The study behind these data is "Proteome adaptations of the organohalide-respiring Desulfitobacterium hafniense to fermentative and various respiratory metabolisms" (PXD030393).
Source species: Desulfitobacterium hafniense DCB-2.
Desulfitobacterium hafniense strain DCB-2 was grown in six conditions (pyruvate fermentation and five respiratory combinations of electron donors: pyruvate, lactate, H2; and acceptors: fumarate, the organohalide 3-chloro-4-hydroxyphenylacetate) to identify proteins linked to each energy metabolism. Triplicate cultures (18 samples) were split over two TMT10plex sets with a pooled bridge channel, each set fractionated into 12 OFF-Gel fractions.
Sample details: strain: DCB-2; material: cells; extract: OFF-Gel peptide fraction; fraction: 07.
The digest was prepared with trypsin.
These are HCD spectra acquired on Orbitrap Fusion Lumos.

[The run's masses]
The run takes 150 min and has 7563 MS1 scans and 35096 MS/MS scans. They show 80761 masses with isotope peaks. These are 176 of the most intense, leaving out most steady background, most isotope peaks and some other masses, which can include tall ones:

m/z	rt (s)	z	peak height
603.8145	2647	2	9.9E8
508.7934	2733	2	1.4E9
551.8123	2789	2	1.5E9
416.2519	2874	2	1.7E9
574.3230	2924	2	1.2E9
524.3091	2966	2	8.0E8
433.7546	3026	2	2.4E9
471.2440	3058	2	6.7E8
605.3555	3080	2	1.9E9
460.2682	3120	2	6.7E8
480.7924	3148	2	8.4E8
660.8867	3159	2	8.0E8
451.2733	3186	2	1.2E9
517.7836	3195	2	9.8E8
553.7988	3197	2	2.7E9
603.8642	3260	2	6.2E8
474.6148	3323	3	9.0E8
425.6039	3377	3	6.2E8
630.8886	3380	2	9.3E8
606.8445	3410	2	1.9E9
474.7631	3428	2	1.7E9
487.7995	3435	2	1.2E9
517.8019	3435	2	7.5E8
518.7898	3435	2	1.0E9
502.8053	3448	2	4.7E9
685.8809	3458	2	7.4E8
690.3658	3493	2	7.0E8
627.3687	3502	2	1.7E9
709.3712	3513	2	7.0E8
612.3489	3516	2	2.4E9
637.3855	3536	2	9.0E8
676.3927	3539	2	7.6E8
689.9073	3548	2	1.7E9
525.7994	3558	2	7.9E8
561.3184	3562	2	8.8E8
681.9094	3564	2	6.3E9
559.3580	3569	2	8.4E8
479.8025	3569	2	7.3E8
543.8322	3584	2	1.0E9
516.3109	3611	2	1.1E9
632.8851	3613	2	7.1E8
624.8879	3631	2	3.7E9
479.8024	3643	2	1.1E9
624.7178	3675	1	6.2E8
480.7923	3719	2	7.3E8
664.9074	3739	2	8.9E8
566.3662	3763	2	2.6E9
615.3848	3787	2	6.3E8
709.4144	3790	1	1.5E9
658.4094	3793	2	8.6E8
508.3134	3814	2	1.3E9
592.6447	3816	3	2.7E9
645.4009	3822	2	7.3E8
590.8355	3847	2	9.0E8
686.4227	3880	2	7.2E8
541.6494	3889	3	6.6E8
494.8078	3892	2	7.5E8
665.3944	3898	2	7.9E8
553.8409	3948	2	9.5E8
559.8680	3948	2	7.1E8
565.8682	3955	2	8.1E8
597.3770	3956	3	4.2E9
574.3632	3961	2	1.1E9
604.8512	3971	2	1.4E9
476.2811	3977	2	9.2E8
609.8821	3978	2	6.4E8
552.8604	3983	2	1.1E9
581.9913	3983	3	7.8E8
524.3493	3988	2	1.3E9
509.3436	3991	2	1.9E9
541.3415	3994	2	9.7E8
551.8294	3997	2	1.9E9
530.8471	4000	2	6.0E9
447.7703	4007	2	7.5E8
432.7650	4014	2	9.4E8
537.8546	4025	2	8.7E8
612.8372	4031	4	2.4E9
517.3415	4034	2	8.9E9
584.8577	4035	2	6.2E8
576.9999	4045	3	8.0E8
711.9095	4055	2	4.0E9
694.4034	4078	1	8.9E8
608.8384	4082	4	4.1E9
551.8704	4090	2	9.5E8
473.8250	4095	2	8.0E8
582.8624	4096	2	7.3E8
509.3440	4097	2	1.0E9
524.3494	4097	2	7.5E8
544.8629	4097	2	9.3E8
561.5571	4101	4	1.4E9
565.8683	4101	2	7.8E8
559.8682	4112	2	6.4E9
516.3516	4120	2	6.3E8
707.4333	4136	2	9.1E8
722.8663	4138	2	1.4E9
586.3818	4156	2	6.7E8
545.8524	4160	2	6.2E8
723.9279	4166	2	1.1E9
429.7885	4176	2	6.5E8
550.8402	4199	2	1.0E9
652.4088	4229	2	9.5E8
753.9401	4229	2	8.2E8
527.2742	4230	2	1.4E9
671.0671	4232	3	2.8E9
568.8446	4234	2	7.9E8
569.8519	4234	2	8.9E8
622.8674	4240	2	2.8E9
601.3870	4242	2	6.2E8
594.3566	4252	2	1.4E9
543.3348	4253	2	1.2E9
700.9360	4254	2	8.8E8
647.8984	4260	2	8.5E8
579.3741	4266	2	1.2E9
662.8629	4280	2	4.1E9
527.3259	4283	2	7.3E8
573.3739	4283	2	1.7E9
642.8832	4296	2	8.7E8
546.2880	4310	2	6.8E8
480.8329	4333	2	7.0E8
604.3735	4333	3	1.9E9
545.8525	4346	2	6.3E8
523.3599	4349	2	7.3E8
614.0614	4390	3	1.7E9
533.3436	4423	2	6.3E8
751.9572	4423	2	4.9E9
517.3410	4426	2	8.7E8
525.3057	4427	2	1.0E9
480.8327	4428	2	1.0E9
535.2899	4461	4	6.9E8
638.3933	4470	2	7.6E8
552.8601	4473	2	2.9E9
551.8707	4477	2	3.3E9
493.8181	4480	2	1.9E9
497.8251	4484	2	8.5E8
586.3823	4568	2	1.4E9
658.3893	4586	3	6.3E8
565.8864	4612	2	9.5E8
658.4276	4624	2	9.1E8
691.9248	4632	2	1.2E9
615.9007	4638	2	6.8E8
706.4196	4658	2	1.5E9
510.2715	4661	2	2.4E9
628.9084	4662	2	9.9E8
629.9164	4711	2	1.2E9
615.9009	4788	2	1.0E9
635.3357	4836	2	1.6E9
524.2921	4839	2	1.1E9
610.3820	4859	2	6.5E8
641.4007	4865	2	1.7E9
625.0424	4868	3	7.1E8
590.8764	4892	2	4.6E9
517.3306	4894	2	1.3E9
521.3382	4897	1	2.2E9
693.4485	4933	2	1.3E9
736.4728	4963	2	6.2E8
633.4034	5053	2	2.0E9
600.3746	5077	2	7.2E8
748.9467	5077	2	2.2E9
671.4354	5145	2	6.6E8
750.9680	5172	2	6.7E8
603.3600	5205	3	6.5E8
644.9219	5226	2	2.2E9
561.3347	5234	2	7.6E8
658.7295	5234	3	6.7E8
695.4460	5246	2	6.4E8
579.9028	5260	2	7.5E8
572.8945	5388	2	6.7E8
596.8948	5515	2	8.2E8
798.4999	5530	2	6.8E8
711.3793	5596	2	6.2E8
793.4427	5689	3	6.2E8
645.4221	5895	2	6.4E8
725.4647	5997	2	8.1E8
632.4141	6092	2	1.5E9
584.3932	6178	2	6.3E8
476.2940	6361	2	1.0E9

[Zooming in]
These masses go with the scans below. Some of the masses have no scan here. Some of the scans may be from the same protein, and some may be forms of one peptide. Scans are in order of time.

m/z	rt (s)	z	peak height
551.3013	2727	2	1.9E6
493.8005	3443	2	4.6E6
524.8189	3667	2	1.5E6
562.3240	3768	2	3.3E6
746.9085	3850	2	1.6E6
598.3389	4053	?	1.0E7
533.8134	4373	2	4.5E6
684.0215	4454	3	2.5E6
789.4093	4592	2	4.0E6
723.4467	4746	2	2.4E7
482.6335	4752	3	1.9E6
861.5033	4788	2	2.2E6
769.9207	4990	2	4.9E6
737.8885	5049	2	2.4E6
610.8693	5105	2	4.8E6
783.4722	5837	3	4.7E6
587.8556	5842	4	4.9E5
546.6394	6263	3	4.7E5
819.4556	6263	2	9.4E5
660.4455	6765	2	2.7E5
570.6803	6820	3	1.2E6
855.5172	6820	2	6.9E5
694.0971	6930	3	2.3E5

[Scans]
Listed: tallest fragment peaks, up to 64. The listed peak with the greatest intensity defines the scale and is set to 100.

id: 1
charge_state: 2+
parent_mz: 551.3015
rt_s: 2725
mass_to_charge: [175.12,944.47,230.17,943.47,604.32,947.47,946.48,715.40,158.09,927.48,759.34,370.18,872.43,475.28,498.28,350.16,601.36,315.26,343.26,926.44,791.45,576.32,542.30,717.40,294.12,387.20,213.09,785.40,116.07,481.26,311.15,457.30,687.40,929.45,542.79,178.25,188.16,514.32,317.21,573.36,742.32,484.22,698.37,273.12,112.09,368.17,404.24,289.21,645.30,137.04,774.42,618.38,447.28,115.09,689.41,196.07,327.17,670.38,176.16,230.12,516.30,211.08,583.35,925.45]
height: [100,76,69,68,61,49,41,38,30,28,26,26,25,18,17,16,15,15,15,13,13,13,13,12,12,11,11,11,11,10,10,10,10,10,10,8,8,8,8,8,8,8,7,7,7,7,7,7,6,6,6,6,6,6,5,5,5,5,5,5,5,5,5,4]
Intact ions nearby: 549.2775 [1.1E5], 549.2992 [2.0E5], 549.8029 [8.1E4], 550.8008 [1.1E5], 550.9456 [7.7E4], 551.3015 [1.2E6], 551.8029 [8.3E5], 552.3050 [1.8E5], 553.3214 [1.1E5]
Candidates:
1) [TMT6plex]-INGSNPDR (confidence 99%)
Protein: Ig domain protein group 2 domain protein (Dhaf_0685, B8FVW3)
Fragment annotation:
y1 +R	175.12
y3 +PD	387.20
y6 +GSN	645.30
y7 +N	759.34
b1 +[TMT6plex]-I	343.26
b2 +N	457.30
b3 +G	514.32
b4 +S	601.36
b5 +N	715.40
b7 +PD	927.48
y1-NH3	158.09
y2-NH3	273.12
y3-NH3	370.18
y4-NH3	484.22
y7-NH3	742.32
b4-H2O	583.35
b5-NH3	698.37
a1	315.26
a4	573.36
a5	687.40
parent-H2O++	542.30
parent-NH3++	542.79
Imm-R-NH3	112.09
cleaved tag	230.17

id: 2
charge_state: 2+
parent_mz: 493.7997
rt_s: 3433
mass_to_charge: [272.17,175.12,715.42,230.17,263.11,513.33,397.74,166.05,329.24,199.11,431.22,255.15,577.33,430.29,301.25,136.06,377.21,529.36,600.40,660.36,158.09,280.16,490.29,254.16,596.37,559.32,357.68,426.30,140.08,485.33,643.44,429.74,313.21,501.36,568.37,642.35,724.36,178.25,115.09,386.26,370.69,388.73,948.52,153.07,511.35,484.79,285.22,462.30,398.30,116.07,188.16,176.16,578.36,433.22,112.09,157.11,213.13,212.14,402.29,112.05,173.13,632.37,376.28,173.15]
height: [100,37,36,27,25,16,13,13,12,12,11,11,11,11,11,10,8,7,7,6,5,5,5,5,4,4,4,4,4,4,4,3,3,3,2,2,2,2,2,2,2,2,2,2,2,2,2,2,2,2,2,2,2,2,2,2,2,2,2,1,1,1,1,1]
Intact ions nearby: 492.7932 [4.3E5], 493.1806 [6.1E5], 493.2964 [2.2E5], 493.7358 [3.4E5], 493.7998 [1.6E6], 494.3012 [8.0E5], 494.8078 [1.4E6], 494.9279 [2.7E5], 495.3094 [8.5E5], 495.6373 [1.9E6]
Candidates:
1) [TMT6plex]-VTVADPR (confidence 80%)
Protein: Ig domain protein group 2 domain protein (Dhaf_0685, B8FVW3), if the peptide is right
Fragment annotation:
y1 +R	175.12
y2 +P	272.17
b1 +[TMT6plex]-V	329.24
b2 +T	430.29
b3 +V	529.36
b4 +A	600.40
b5 +D	715.42
y1-H2O	157.11
y1-NH3	158.09
y2-H2O	254.16
y2-NH3	255.15
b3-H2O	511.35
a1	301.25
a2	402.29
a3	501.36
parent-H2O++	484.79
Imm-R-NH3	112.09
cleaved tag	230.17

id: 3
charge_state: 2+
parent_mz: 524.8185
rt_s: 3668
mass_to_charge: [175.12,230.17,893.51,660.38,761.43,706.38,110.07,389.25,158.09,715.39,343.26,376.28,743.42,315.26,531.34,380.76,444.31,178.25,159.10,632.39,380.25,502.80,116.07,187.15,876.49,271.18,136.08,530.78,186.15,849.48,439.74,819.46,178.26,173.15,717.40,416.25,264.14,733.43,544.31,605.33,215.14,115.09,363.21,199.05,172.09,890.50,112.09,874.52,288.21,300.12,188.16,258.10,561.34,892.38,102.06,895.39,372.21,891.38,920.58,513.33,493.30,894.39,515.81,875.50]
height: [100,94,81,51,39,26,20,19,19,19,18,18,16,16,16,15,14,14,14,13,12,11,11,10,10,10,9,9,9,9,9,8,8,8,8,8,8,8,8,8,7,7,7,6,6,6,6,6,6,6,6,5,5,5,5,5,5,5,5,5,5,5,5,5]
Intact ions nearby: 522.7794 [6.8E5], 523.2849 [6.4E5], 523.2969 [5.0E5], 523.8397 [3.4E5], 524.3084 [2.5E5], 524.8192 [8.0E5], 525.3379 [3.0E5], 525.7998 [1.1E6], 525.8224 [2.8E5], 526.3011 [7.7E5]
Candidates:
1) [TMT6plex]-ITSETIR (confidence 99%)
Protein: DUF2935 domain-containing protein (Dhaf_1317, B8G255)
Fragment annotation:
y1 +R	175.12
y2 +I	288.21
y3 +T	389.25
y5 +SE	605.33
y6 +T	706.38
b1 +[TMT6plex]-I	343.26
b2 +T	444.31
b3 +S	531.34
b4 +E	660.38
b5 +T	761.43
b6 +I	874.52
y1-NH3	158.09
y2-NH3	271.18
b3-H2O	513.33
b5-H2O	743.42
a1	315.26
a4	632.39
a5	733.43
parent-H2O++	515.81
Imm-E	102.06
Imm-R-NH3	112.09
cleaved tag	230.17

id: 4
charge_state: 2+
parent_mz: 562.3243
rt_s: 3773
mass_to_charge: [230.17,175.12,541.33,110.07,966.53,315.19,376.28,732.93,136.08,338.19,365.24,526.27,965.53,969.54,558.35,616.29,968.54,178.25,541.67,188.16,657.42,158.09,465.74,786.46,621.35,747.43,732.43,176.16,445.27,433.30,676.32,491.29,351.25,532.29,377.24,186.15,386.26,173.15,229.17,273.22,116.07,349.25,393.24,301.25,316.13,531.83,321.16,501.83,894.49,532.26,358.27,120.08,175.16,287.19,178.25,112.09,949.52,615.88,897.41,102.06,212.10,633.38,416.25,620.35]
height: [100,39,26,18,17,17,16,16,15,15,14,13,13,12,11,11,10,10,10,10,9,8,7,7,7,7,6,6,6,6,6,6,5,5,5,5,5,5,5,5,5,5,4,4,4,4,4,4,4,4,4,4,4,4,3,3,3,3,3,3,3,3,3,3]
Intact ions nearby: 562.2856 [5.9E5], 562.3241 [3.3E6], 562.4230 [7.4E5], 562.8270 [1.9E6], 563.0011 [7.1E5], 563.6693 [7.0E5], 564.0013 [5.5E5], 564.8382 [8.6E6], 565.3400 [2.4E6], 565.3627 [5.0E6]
Candidates:
1) [TMT6plex]-SAGIVEYR (confidence 98%)
Protein: Transcriptional regulator, ArsR family (Dhaf_1506, B8FP33)
Fragment annotation:
y1 +R	175.12
y2 +Y	338.19
b3 +[TMT6plex]-SAG	445.27
b4 +I	558.35
b5 +V	657.42
b6 +E	786.46
b7 +Y	949.52
y1-NH3	158.09
y2-NH3	321.16
Imm-E	102.06
Imm-R-NH3	112.09
Imm-Y	136.08
cleaved tag	230.17

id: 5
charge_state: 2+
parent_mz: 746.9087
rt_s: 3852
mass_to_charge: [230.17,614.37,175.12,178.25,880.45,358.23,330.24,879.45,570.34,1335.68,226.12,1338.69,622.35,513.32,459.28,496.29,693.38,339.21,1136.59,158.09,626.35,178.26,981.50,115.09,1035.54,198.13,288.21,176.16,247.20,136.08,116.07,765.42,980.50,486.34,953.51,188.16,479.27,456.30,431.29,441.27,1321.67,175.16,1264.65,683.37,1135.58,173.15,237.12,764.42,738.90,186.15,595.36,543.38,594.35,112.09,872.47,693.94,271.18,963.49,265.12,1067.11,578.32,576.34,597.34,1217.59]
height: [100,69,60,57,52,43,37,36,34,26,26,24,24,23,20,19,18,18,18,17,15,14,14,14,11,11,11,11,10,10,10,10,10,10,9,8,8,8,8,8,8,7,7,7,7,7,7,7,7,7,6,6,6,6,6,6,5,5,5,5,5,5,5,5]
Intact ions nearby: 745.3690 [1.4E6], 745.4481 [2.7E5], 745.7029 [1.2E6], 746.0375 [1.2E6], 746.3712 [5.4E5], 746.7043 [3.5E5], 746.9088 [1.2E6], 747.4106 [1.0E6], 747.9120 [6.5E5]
Candidates:
1) [TMT6plex]-QTYAADTPQLR (confidence 99%)
Protein: Uncharacterized protein (Dhaf_0277, B8G0S6)
Fragment annotation:
y1 +R	175.12
y2 +L	288.21
y4 +PQ	513.32
y5 +T	614.37
y10	1135.58
b1 +[TMT6plex]-Q	358.23
b2 +T	459.28
b3 +Y	622.35
b4 +A	693.38
b5 +A	764.42
b6 +D	879.45
b7 +T	980.50
y1-NH3	158.09
y2-NH3	271.18
y4-NH3	496.29
y5-NH3	597.34
b2-H2O	441.27
a1	330.24
a2	431.29
a3	594.35
int(PQ-CO)	198.13
int(PQ)	226.12
int(TY-CO)	237.12
int(TY)	265.12
int(PQL)	339.21
Imm-R-NH3	112.09
Imm-Y	136.08
cleaved tag	230.17

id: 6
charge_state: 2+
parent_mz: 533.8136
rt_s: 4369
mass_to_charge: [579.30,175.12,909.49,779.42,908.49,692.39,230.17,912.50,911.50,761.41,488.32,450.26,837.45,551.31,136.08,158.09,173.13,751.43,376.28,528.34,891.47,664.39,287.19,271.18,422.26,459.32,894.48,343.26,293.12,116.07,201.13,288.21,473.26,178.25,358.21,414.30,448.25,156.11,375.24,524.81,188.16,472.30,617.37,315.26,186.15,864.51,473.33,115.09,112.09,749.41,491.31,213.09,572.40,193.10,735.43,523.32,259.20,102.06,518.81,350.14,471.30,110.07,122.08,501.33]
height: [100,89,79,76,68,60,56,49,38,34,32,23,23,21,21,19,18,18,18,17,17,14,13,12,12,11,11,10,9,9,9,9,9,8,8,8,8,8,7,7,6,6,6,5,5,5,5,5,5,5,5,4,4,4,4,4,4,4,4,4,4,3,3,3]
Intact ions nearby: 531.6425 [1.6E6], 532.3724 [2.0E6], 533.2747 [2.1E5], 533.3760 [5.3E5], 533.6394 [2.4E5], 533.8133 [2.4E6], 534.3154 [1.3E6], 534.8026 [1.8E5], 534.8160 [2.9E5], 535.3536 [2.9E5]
Candidates:
1) [TMT6plex]-GYELSIR (confidence 99%)
Protein: FeoA family protein (Dhaf_3460, B8FQ17)
Fragment annotation:
y1 +R	175.12
y2 +I	288.21
y3 +S	375.24
y4 +L	488.32
y5 +E	617.37
b1 +[TMT6plex]-G	287.19
b2 +Y	450.26
b3 +E	579.30
b4 +L	692.39
b5 +S	779.42
y1-NH3	158.09
y2-NH3	271.18
y3-NH3	358.21
y4-NH3	471.30
b5-H2O	761.41
a1	259.20
a2	422.26
a3	551.31
a4	664.39
a5	751.43
parent-H2O++	524.81
int(LS-CO)	173.13
int(LS)	201.13
int(YE)	293.12
Imm-E	102.06
Imm-R-NH3	112.09
Imm-Y	136.08
cleaved tag	230.17

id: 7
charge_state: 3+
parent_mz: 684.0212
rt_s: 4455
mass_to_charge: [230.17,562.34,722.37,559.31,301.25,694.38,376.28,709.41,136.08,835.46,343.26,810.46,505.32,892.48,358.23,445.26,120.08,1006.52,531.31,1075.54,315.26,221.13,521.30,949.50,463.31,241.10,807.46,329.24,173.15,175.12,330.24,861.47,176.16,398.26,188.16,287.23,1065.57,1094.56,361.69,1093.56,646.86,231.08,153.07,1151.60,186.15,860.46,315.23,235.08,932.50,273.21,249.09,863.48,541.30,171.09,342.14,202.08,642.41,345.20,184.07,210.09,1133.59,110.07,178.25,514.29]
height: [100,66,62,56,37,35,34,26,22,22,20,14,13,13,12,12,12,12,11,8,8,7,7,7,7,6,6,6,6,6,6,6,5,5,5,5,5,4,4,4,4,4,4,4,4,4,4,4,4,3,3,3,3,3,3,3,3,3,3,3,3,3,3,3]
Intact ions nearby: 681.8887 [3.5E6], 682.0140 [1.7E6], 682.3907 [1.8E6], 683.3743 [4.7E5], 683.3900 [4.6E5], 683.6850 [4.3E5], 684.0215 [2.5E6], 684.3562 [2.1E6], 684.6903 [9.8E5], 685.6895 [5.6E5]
Candidates:
1) [TMT6plex]-QSNYIGGGSM[Oxidation]TFGEK[TMT6plex] (confidence 99%)
Protein: Uncharacterized protein (Dhaf_0277, B8G0S6)
Fragment annotation:
y1 +K[TMT6plex]	376.28
y2 +E	505.32
y3 +G	562.34
y4 +F	709.41
y5 +T	810.46
b1 +[TMT6plex]-Q	358.23
b2 +S	445.26
b3 +N	559.31
b4 +Y	722.37
b5 +I	835.46
b6 +G	892.48
b7 +G	949.50
b8 +G	1006.52
b9 +S	1093.56
y10-CH4SO	1151.60
b3-H2O	541.30
b9-H2O	1075.54
a1	330.24
a3	531.31
a4	694.38
a5	807.46
a9	1065.57
int(SN-H2O)	184.07
int(SN)	202.08
int(M[Oxidation]T-H2O)	231.08
int(SM[Oxidation])	235.08
int(M[Oxidation]T)	249.09
Imm-F	120.08
Imm-Y	136.08
cleaved tag	230.17
b9 isotope	1094.56

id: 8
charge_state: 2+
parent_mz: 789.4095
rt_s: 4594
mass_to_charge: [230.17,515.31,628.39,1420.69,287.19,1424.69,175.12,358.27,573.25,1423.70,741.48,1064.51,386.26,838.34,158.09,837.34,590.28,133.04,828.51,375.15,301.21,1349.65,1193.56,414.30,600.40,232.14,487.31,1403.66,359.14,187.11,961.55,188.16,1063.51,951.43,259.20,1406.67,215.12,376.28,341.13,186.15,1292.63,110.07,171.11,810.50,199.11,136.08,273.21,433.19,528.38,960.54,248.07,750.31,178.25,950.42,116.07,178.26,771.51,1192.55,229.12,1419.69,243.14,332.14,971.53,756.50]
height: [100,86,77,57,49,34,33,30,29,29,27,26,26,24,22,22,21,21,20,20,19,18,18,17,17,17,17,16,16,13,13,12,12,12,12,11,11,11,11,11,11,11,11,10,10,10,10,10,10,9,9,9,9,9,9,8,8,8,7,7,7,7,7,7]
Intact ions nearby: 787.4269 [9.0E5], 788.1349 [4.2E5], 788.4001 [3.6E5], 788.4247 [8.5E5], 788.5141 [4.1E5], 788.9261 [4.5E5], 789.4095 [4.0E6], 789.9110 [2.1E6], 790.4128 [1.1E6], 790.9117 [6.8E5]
Candidates:
1) [TMT6plex]-GVELISC[Carbamidomethyl]PTC[Carbamidomethyl]GR (confidence 99%)
Protein: 4-hydroxy-3-methylbut-2-en-1-yl diphosphate synthase (flavodoxin) (ispG, B8FR29)
Fragment annotation:
y1 +R	175.12
y2 +G	232.14
y5 +PTC[Carbamidomethyl]	590.28
y6 +C[Carbamidomethyl]	750.31
y7 +S	837.34
y8 +I	950.42
y9 +L	1063.51
y10 +E	1192.55
b1 +[TMT6plex]-G	287.19
b2 +V	386.26
b3 +E	515.31
b4 +L	628.39
b5 +I	741.48
b6 +S	828.51
y1-NH3	158.09
y2-NH3	215.12
y3-NH3	375.15
y5-NH3	573.25
b6-H2O	810.50
a1	259.20
a2	358.27
a3	487.31
a4	600.40
int(PT-CO)	171.11
int(PT)	199.11
int(VE)	229.12
int(EL)	243.14
int(SC[Carbamidomethyl])	248.07
int(C[Carbamidomethyl]PT-H2O)	341.13
int(C[Carbamidomethyl]PT)	359.14
Imm-C(cam)	133.04
cleaved tag	230.17
y7 isotope	838.34

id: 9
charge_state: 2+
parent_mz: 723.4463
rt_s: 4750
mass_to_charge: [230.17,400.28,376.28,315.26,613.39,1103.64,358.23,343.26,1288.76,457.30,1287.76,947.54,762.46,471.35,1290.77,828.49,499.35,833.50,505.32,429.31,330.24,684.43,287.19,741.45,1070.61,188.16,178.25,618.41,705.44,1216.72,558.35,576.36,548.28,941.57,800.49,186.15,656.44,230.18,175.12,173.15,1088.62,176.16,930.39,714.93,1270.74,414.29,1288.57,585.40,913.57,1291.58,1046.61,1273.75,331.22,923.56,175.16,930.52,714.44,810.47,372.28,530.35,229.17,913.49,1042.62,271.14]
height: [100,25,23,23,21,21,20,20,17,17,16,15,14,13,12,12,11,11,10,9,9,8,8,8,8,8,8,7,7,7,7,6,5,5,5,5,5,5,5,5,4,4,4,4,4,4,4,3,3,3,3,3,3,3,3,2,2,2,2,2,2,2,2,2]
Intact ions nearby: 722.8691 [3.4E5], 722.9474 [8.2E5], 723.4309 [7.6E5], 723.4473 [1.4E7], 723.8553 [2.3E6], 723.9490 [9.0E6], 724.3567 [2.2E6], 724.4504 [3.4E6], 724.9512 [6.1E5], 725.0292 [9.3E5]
Candidates:
1) [TMT6plex]-IGVNAGSLEK[TMT6plex] (confidence 99%)
Protein: 4-hydroxy-3-methylbut-2-en-1-yl diphosphate synthase (flavodoxin) (ispG, B8FR29)
Fragment annotation:
y1 +K[TMT6plex]	376.28
y2 +E	505.32
y3 +L	618.41
y4 +S	705.44
y5 +G	762.46
y6 +A	833.50
y7 +N	947.54
y8 +V	1046.61
y9 +G	1103.64
b1 +[TMT6plex]-I	343.26
b2 +G	400.28
b3 +V	499.35
b4 +N	613.39
b5 +A	684.43
b6 +G	741.45
b7 +S	828.49
b8 +L	941.57
b9 +E	1070.61
y7-NH3	930.52
b7-H2O	810.47
b8-H2O	923.56
a1	315.26
a2	372.28
a3	471.35
a4	585.40
a5	656.44
a7	800.49
a8	913.57
a9	1042.62
parent-H2O++	714.44
parent-NH3++	714.93
int(GVN)	271.14
cleaved tag	230.17

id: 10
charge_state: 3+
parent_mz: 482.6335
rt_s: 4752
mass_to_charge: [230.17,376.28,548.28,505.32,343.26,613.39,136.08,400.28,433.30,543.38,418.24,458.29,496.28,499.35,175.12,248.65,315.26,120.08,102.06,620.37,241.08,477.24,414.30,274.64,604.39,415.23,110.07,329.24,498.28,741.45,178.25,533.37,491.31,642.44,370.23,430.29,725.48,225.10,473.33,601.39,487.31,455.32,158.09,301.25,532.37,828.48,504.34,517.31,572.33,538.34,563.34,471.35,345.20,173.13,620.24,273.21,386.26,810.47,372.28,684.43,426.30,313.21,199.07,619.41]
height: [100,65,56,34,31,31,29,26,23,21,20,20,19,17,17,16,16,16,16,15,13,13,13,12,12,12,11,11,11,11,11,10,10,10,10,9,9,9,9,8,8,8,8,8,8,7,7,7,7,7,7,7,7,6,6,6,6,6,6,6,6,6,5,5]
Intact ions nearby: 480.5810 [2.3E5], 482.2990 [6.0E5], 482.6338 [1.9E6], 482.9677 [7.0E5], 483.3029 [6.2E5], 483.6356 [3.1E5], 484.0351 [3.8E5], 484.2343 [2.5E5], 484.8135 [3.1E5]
The same neutral mass as scan 9, at another charge and at about the same time. The peaks in common include scan 9's b2, b3, b4, b5, b6, b7, y1 and y2.
Candidates:
1) [TMT6plex]-IGVNAGSLEK[TMT6plex] (confidence 99%)
Protein: 4-hydroxy-3-methylbut-2-en-1-yl diphosphate synthase (flavodoxin) (ispG, B8FR29)
Fragment annotation:
y1 +K[TMT6plex]	376.28
y2 +E	505.32
b1 +[TMT6plex]-I	343.26
b2 +G	400.28
b3 +V	499.35
b4 +N	613.39
b5 +A	684.43
b6 +G	741.45
b7 +S	828.48
y2-H2O	487.31
b7-H2O	810.47
a1	315.26
a2	372.28
a3	471.35
Imm-E	102.06
cleaved tag	230.17

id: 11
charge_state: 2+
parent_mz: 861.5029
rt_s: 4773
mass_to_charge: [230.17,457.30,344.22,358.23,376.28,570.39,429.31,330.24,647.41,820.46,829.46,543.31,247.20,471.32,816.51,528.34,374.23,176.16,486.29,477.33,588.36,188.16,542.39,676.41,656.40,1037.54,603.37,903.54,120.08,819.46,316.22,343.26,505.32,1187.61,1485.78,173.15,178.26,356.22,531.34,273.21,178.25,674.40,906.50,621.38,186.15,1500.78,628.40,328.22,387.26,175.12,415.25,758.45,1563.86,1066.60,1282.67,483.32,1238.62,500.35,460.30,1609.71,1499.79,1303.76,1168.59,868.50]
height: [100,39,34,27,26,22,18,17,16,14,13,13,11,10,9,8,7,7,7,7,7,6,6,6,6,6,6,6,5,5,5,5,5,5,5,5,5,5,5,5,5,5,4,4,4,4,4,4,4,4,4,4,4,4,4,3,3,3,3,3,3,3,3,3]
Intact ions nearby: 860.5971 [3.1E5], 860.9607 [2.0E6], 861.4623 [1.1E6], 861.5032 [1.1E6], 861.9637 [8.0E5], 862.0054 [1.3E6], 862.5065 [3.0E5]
Candidates:
1) [TMT6plex]-NAAGIYSPTIEK[TMT6plex] (confidence 99%)
Protein: Ig domain protein group 2 domain protein (Dhaf_0685, B8FVW3)
Fragment annotation:
y1 +K[TMT6plex]	376.28
y2 +E	505.32
y5 +PTI	816.51
y6 +S	903.54
b1 +[TMT6plex]-N	344.22
b2 +A	415.25
b3 +A	486.29
b4 +G	543.31
b5 +I	656.40
b6 +Y	819.46
b7 +S	906.50
a1	316.22
a2	387.26
a5	628.40
cleaved tag	230.17

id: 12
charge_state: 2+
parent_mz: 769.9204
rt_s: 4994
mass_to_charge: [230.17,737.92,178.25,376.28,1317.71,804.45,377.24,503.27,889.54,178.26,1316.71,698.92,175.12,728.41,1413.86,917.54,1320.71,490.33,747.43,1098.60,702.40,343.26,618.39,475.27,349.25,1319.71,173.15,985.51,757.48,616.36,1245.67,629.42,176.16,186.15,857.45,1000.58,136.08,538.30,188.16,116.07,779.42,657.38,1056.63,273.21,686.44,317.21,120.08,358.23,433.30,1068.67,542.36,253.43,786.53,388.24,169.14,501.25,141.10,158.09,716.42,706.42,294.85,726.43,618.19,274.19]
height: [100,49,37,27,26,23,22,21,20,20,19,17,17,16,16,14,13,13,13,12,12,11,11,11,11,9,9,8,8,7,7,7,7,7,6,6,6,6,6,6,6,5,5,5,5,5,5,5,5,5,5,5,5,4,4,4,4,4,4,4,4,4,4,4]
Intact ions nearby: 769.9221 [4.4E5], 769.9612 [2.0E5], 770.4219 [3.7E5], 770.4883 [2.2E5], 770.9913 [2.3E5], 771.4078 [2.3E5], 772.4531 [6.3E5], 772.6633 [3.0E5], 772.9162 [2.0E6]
Candidates:
1) [TMT6plex]-FLQEGIM[Oxidation]NSVR (confidence 99%)
Protein: Histidine kinase (Dhaf_0099, B8FY63)
Fragment annotation:
y1 +R	175.12
y2 +V	274.19
y4 +NS	475.27
b1 +[TMT6plex]-F	377.24
b2 +L	490.33
b3 +Q	618.39
b4 +E	747.43
b5 +G	804.45
b6 +I	917.54
y1-NH3	158.09
y7-CH4SO	728.41
y8-CH4SO	857.45
y9-CH4SO	985.51
y10-CH4SO	1098.60
b7-CH4SO	1000.58
a1	349.25
a6	889.54
parent-CH4SO++	737.92
Imm-F	120.08
cleaved tag	230.17

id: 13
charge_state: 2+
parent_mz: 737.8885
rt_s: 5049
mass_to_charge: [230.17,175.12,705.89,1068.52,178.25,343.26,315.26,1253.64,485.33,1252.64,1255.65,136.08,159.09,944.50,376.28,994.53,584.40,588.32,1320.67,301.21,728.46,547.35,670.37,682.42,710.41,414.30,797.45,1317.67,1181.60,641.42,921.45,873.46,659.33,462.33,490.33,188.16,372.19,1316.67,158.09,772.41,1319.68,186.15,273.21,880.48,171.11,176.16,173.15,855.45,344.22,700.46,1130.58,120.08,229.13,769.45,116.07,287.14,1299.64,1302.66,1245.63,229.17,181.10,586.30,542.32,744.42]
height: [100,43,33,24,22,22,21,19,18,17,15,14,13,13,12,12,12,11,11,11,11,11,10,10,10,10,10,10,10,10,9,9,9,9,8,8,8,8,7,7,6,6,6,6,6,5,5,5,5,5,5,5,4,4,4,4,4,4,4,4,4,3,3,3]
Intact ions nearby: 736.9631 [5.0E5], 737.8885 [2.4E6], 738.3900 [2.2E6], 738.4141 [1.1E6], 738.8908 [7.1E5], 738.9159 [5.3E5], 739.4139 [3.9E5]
Candidates:
1) [TMT6plex]-IFGYSM[Oxidation]NIER (confidence 99%)
Protein: Stage 0 sporulation protein A homolog (Dhaf_3021, B8FZY3)
Fragment annotation:
y1 +R	175.12
b1 +[TMT6plex]-I	343.26
b2 +F	490.33
b3 +G	547.35
b4 +Y	710.41
b5 +S	797.45
y1-NH3	158.09
y2-NH3	287.14
y8-CH4SO	921.45
y9-CH4SO	1068.52
b6-CH4SO	880.48
b7-CH4SO	994.53
a1	315.26
a2	462.33
a4	682.42
a5	769.45
parent-CH4SO++	705.89
Imm-F	120.08
Imm-Y	136.08
cleaved tag	230.17

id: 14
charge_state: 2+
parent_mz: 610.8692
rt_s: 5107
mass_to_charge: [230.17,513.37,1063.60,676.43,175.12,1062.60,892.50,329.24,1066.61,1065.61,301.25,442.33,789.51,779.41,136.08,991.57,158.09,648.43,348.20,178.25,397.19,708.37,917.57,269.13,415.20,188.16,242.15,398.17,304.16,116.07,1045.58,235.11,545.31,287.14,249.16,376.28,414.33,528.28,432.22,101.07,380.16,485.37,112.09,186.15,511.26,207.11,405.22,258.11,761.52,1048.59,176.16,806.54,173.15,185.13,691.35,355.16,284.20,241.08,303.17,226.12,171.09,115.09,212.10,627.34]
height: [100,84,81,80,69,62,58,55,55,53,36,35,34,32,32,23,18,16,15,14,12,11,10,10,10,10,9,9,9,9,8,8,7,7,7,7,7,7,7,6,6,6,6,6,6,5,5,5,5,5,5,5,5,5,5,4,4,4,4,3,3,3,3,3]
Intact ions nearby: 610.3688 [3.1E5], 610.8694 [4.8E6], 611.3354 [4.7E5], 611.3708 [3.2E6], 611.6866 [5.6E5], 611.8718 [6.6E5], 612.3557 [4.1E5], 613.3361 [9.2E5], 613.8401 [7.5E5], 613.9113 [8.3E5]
Candidates:
1) [TMT6plex]-VIAYLQER (confidence 99%)
Protein: Histidine kinase (Dhaf_0099, B8FY63)
Fragment annotation:
y1 +R	175.12
y2 +E	304.16
y3 +Q	432.22
y4 +L	545.31
y5 +Y	708.37
y6 +A	779.41
y7 +I	892.50
b1 +[TMT6plex]-V	329.24
b2 +I	442.33
b3 +A	513.37
b4 +Y	676.43
b5 +L	789.51
b6 +Q	917.57
y1-NH3	158.09
y2-NH3	287.14
y3-NH3	415.20
y4-NH3	528.28
y5-NH3	691.35
a1	301.25
a2	414.33
a3	485.37
a4	648.43
a5	761.52
int(IA)	185.13
int(AY-CO)	207.11
int(AY)	235.11
int(LQ)	242.15
int(QE)	258.11
int(IAY)	348.20
int(YLQ)	405.22
Imm-Q	101.07
Imm-R-NH3	112.09
Imm-Y	136.08
cleaved tag	230.17

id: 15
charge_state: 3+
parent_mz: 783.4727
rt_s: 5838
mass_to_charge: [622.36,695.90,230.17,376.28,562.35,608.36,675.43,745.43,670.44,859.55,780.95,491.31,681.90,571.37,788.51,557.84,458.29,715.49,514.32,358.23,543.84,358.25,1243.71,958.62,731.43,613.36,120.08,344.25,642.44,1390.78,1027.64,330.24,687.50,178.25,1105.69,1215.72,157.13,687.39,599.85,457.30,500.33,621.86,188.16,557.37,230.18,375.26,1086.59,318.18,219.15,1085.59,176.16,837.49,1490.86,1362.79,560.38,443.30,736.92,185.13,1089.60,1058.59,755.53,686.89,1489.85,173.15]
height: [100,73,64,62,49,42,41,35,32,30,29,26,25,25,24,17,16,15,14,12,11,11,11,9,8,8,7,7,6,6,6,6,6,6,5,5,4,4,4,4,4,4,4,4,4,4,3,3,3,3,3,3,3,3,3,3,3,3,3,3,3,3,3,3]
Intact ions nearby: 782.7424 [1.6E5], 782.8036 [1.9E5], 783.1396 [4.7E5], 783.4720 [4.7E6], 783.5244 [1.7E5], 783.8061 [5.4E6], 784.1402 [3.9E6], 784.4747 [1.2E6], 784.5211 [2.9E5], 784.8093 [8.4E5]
Candidates:
1) [TMT6plex]-QK[TMT6plex]PTNSEFVALLADK[TMT6plex] (confidence 99%)
Protein: Stage 0 sporulation protein A homolog (Dhaf_3021, B8FZY3)
Fragment annotation:
y1 +K[TMT6plex]	376.28
y2 +D	491.31
y3 +A	562.35
y4 +L	675.43
y5 +L	788.51
y6 +A	859.55
y7 +V	958.62
y8 +F	1105.69
b1 +[TMT6plex]-Q	358.23
b2 +K[TMT6plex]	715.49
b2++	358.25
b4++ +PT	457.30
b5 +N	1027.64
b5++	514.32
b6++ +S	557.84
b7 +E	1243.71
b7++	622.36
b8 +F	1390.78
b8++	695.90
b9 +V	1489.85
b9++	745.43
b10++ +A	780.95
b11++ +L	837.49
b7-H2O++	613.36
b8-H2O++	686.89
b8-NH3++	687.39
b9-NH3++	736.92
a1	330.24
a2	687.50
a7	1215.72
a8	1362.79
int(AL-CO)	157.13
int(AL)	185.13
int(FVA)	318.18
Imm-F	120.08
cleaved tag	230.17
b9 isotope	1490.86

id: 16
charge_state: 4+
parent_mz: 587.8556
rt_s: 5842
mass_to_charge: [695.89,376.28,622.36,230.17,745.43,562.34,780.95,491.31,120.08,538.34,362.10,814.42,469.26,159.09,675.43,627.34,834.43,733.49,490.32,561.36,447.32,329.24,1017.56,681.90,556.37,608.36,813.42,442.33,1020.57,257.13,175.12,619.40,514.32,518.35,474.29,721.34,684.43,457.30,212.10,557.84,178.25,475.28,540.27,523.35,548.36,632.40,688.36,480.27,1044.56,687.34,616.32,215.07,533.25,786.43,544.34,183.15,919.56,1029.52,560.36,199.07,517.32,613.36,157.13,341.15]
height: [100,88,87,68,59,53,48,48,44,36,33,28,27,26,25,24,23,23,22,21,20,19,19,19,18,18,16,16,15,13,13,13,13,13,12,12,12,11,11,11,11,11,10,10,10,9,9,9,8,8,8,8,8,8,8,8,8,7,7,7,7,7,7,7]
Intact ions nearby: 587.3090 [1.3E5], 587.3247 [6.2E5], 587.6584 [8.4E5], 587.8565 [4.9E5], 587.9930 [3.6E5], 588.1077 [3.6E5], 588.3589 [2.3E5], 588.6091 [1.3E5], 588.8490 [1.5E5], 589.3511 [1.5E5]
Same neutral mass as scan 15, in a different charge state and at about the same time. Recurring here: that scan's b7++, b8++, b9++, b10++, y1, y2, y3 and y4.
Candidates:
1) [TMT6plex]-QK[TMT6plex]PTNSEFVALLADK[TMT6plex] (confidence 99%)
Protein: Stage 0 sporulation protein A homolog (Dhaf_3021, B8FZY3)
Fragment annotation:
y1 +K[TMT6plex]	376.28
y2 +D	491.31
y3 +A	562.34
y4 +L	675.43
b4++	457.30
b5++ +N	514.32
b6++ +S	557.84
b7++ +E	622.36
b8++ +F	695.89
b9++ +V	745.43
b10++ +A	780.95
y3-H2O	544.34
b7-H2O++	613.36
int(K[TMT6plex]PT)	556.37
Imm-F	120.08
cleaved tag	230.17

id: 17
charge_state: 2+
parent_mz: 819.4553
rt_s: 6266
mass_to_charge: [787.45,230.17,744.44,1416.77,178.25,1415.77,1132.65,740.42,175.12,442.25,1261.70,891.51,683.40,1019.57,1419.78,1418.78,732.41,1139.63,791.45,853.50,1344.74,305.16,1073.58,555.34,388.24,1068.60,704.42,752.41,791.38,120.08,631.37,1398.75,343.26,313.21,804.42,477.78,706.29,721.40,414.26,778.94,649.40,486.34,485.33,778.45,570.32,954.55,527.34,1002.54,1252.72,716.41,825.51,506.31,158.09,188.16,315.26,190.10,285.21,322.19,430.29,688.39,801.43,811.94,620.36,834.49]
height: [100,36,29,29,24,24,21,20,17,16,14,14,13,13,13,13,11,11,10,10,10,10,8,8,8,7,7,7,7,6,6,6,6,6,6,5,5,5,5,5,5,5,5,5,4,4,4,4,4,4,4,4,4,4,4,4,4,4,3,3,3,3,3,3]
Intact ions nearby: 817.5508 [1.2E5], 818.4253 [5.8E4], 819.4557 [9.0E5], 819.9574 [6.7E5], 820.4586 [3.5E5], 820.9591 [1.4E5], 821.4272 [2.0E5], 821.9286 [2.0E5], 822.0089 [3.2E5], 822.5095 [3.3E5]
Candidates:
1) [TMT6plex]-M[Oxidation]ELQGITNALFR (confidence 99%)
Protein: Histidine kinase (Dhaf_0099, B8FY63)
Fragment annotation:
y1 +R	175.12
y2 +F	322.19
y4 +AL	506.31
y5 +N	620.36
y6 +T	721.40
y7 +I	834.49
y8 +G	891.51
y9 +Q	1019.57
y10 +L	1132.65
y11 +E	1261.70
b5	804.42
y1-NH3	158.09
y2-NH3	305.16
y9-NH3	1002.54
b2-CH4SO	442.25
b3-CH4SO	555.34
b4-CH4SO	683.40
b5-CH4SO	740.42
b6-CH4SO	853.50
b7-CH4SO	954.55
b8-CH4SO	1068.60
b9-CH4SO	1139.63
b10-CH4SO	1252.72
parent-CH4SO++	787.45
Imm-F	120.08
cleaved tag	230.17

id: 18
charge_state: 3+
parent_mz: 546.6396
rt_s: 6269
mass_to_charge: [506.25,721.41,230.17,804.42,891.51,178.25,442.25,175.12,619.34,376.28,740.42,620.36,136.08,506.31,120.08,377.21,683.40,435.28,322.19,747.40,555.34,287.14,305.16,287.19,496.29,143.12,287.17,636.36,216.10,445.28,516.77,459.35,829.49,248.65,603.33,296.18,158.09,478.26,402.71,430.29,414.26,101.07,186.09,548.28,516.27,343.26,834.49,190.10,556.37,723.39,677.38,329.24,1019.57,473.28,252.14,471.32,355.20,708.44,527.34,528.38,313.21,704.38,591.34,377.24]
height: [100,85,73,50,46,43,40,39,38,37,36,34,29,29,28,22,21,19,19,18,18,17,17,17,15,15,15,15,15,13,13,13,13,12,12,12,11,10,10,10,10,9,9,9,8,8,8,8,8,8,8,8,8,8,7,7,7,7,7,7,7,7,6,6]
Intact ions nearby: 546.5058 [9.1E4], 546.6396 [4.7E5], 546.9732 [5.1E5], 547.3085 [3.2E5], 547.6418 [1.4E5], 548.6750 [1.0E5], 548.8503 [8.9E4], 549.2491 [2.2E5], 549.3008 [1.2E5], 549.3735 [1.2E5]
The same neutral mass as scan 17, at another charge and at about the same time. The peaks in common include that scan's y1, y2, y4, y5, y6, y7, y8 and y9.
Candidates:
1) [TMT6plex]-M[Oxidation]ELQGITNALFR (confidence 99%)
Protein: Histidine kinase (Dhaf_0099, B8FY63)
Fragment annotation:
y1 +R	175.12
y2 +F	322.19
y3 +L	435.28
y4 +A	506.31
y5 +N	620.36
y6 +T	721.41
y7 +I	834.49
y8 +G	891.51
y9 +Q	1019.57
b1 +[TMT6plex]-M[Oxidation]	377.21
b2 +E	506.25
b3 +L	619.34
b4 +Q	747.40
b5 +G	804.42
y1-NH3	158.09
y2-NH3	305.16
y5-NH3	603.33
y6-NH3	704.38
b2-CH4SO	442.25
b3-CH4SO	555.34
b4-CH4SO	683.40
b5-CH4SO	740.42
a2	478.26
a3	591.34
int(QG)	186.09
int(TN)	216.10
int(TNA)	287.14
Imm-Q	101.07
Imm-F	120.08
cleaved tag	230.17

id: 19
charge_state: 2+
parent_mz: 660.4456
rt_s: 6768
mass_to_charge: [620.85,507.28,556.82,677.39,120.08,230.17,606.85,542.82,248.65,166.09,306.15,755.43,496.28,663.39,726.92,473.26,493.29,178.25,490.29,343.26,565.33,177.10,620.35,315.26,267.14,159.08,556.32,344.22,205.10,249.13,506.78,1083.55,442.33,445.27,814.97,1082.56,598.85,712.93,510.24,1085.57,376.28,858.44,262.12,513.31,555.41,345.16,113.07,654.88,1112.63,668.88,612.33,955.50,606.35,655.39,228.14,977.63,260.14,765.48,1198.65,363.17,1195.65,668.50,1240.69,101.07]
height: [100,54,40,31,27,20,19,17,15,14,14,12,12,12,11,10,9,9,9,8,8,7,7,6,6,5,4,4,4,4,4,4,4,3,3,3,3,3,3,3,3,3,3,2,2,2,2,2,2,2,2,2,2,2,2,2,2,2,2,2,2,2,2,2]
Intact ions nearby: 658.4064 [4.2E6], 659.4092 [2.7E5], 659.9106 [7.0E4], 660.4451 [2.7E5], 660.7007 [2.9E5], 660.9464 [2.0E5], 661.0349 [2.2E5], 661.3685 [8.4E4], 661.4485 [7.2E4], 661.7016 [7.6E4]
Candidates:
1) [TMT6plex]-IVILFEK[TMT6plex] (confidence 90%)
Protein: Uroporphyrinogen decarboxylase (URO-D) domain-containing protein (Dhaf_1836, B8FQI8)
Fragment annotation:
y1 +K[TMT6plex]	376.28
y4 +LFE	765.48
y6 +VI	977.63
b1 +[TMT6plex]-I	343.26
b2 +V	442.33
b3 +I	555.41
b4 +L	668.50
a1	315.26
Imm-F	120.08
cleaved tag	230.17

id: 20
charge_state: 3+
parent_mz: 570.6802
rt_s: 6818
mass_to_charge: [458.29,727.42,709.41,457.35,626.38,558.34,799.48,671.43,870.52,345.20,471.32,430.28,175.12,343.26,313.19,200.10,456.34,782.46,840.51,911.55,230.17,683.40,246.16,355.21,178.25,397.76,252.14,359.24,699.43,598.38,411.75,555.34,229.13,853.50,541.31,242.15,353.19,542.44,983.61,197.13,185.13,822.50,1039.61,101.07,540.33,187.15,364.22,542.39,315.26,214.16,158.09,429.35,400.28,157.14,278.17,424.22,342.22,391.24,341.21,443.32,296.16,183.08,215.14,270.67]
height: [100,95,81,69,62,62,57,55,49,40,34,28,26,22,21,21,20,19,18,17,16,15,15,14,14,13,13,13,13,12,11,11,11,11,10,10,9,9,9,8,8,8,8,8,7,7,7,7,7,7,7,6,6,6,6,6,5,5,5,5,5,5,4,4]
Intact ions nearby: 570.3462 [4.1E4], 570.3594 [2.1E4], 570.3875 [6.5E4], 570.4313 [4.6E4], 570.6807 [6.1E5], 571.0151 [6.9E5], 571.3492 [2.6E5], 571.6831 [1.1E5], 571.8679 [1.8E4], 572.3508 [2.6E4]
Candidates:
1) [TMT6plex]-DIPATLAQIQALAR (confidence 99%)
Protein: 4-hydroxy-3-methylbut-2-en-1-yl diphosphate synthase (flavodoxin) (ispG, B8FR29)
Fragment annotation:
y1 +R	175.12
y2 +A	246.16
y3 +L	359.24
y4 +A	430.28
y5 +Q	558.34
y6 +I	671.43
y7 +Q	799.48
y8 +A	870.52
y9 +L	983.61
b1 +[TMT6plex]-D	345.20
b2 +I	458.29
b3 +P	555.34
b4 +A	626.38
b5 +T	727.42
b6 +L	840.51
b7 +A	911.55
b8 +Q	1039.61
y1-NH3	158.09
y2-NH3	229.13
y3-NH3	342.22
y5-NH3	541.31
y7-NH3	782.46
y8-NH3	853.50
b5-H2O	709.41
b6-H2O	822.50
a4	598.38
a5	699.43
int(LA-CO)	157.14
int(LA)	185.13
int(TL-CO)	187.15
int(TL-H2O)	197.13
int(AQ)	200.10
int(QI-CO)	214.16
int(TL)	215.14
int(QI)	242.15
int(LAQ)	313.19
Imm-Q	101.07
cleaved tag	230.17

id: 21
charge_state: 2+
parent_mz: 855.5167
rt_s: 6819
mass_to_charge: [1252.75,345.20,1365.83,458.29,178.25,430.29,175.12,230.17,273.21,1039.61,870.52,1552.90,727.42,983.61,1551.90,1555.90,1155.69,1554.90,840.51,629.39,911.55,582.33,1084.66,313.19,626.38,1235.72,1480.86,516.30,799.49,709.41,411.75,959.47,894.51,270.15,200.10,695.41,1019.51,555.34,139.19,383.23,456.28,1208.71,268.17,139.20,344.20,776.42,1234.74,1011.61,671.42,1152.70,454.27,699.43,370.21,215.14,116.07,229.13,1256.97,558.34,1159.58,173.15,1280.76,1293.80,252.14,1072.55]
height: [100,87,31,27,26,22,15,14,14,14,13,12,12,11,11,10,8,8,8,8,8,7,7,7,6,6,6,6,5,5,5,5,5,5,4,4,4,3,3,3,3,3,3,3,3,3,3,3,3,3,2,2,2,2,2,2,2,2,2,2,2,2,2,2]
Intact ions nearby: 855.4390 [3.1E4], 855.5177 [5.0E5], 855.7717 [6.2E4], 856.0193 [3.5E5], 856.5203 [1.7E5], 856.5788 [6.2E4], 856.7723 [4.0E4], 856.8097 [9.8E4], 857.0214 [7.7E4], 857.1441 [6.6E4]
Same neutral mass as scan 20, at another charge and at about the same time. Recurring here: scan 20's b7, b8, y1, y5, y6, y7, y8 and y9.
Candidates:
1) [TMT6plex]-DIPATLAQIQALAR (confidence 99%)
Protein: 4-hydroxy-3-methylbut-2-en-1-yl diphosphate synthase (flavodoxin) (ispG, B8FR29)
Fragment annotation:
y1 +R	175.12
y5	558.34
y6 +I	671.42
y7 +Q	799.49
y8 +A	870.52
y9 +L	983.61
y10 +T	1084.66
y11 +A	1155.69
y12 +P	1252.75
y13 +I	1365.83
b1 +[TMT6plex]-D	345.20
b2 +I	458.29
b3 +P	555.34
b4 +A	626.38
b5 +T	727.42
b6 +L	840.51
b7 +A	911.55
b8 +Q	1039.61
b9 +I	1152.70
b10 +Q	1280.76
y2-NH3	229.13
y12-H2O	1234.74
y12-NH3	1235.72
b5-H2O	709.41
a2	430.29
a5	699.43
a8	1011.61
int(AQ)	200.10
int(TL)	215.14
int(PAT-H2O)	252.14
int(PAT)	270.15
int(LAQ)	313.19
int(QIQ)	370.21
int(IPAT)	383.23
int(PATLA)	454.27
int(PATLAQ)	582.33
cleaved tag	230.17

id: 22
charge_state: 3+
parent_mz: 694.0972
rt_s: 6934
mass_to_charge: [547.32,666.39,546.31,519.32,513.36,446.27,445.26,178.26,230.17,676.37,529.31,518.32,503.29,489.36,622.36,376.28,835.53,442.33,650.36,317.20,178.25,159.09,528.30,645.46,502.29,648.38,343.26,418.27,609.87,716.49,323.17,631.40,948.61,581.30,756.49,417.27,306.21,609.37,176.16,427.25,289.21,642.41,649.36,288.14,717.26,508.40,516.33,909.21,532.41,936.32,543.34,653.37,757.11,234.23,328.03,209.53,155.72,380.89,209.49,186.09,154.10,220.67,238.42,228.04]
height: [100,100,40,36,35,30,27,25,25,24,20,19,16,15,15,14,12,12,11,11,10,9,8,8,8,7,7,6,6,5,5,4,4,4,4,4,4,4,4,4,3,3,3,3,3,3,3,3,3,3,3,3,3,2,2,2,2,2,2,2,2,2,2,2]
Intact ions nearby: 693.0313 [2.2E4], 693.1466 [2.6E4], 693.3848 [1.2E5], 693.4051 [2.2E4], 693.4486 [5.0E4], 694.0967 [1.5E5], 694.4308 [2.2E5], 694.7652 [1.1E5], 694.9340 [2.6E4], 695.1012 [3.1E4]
Candidates:
1) [TMT6plex]-LVAPPQITWEAGVLK[TMT6plex] (confidence 99%)
Protein: Uncharacterized protein (Dhaf_0277, B8G0S6)
Fragment annotation:
y1 +K[TMT6plex]	376.28
y2 +L	489.36
y4 +GV	645.46
y5 +A	716.49
b1 +[TMT6plex]-L	343.26
b2 +V	442.33
b3 +A	513.36
b6 +PPQ	835.53
b7 +I	948.61
Imm-W	159.09
cleaved tag	230.17

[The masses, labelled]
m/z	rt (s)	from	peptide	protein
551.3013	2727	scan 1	[TMT6plex]-INGSNPDR	Ig domain protein group 2 domain protein (B8FVW3)
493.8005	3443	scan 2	[TMT6plex]-VTVADPR (uncertain)	Ig domain protein group 2 domain protein (B8FVW3), if the peptide is right
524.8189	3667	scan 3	[TMT6plex]-ITSETIR	DUF2935 domain-containing protein (B8G255)
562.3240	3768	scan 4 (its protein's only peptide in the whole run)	[TMT6plex]-SAGIVEYR	Transcriptional regulator, ArsR family (B8FP33) (rests on one peptide)
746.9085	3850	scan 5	[TMT6plex]-QTYAADTPQLR	Uncharacterized protein (B8G0S6)
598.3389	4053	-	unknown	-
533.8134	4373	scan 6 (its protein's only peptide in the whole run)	[TMT6plex]-GYELSIR	FeoA family protein (B8FQ17) (rests on one peptide)
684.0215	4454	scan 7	[TMT6plex]-QSNYIGGGSM[Oxidation]TFGEK[TMT6plex]	Uncharacterized protein (B8G0S6)
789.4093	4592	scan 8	[TMT6plex]-GVELISC[Carbamidomethyl]PTC[Carbamidomethyl]GR	ispG
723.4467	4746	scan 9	[TMT6plex]-IGVNAGSLEK[TMT6plex]	ispG
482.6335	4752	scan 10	[TMT6plex]-IGVNAGSLEK[TMT6plex]	ispG
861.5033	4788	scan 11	[TMT6plex]-NAAGIYSPTIEK[TMT6plex]	Ig domain protein group 2 domain protein (B8FVW3)
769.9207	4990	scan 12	[TMT6plex]-FLQEGIM[Oxidation]NSVR	Histidine kinase (B8FY63)
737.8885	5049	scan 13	[TMT6plex]-IFGYSM[Oxidation]NIER	Stage 0 sporulation protein A homolog (B8FZY3)
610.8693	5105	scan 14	[TMT6plex]-VIAYLQER	Histidine kinase (B8FY63)
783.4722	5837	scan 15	[TMT6plex]-QK[TMT6plex]PTNSEFVALLADK[TMT6plex]	Stage 0 sporulation protein A homolog (B8FZY3)
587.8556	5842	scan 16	[TMT6plex]-QK[TMT6plex]PTNSEFVALLADK[TMT6plex]	Stage 0 sporulation protein A homolog (B8FZY3)
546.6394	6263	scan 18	[TMT6plex]-M[Oxidation]ELQGITNALFR	Histidine kinase (B8FY63)
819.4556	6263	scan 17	[TMT6plex]-M[Oxidation]ELQGITNALFR	Histidine kinase (B8FY63)
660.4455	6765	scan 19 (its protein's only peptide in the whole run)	[TMT6plex]-IVILFEK[TMT6plex]	Uroporphyrinogen decarboxylase (URO-D) domain-containing protein (B8FQI8) (rests on one peptide)
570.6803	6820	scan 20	[TMT6plex]-DIPATLAQIQALAR	ispG
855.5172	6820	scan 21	[TMT6plex]-DIPATLAQIQALAR	ispG
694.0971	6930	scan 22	[TMT6plex]-LVAPPQITWEAGVLK[TMT6plex]	Uncharacterized protein (B8G0S6)

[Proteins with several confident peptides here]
- Scans 1 and 11: 2 peptides of Ig domain protein group 2 domain protein (Dhaf_0685, B8FVW3). These scans cover residues 265-272 and 416-427 of its 437 residues. Scan 2 may belong here too.
- Scans 5, 7 and 22: 3 peptides of Uncharacterized protein (Dhaf_0277, B8G0S6). These scans cover residues 111-121, 169-183 and 211-225 of its 251 residues.
- Scans 8, 9, 10, 20 and 21: 3 peptides of 4-hydroxy-3-methylbut-2-en-1-yl diphosphate synthase (flavodoxin) (ispG, B8FR29). These scans cover residues 34-47, 128-137 and 258-269 of its 364 residues.
- Scans 12, 14, 17 and 18: 3 peptides of Histidine kinase (Dhaf_0099, B8FY63). These scans cover residues 565-576, 620-627 and 695-705 of its 785 residues.
- Scans 13, 15 and 16: 2 peptides of Stage 0 sporulation protein A homolog (Dhaf_3021, B8FZY3). These scans cover residues 232-256 of its 264 residues.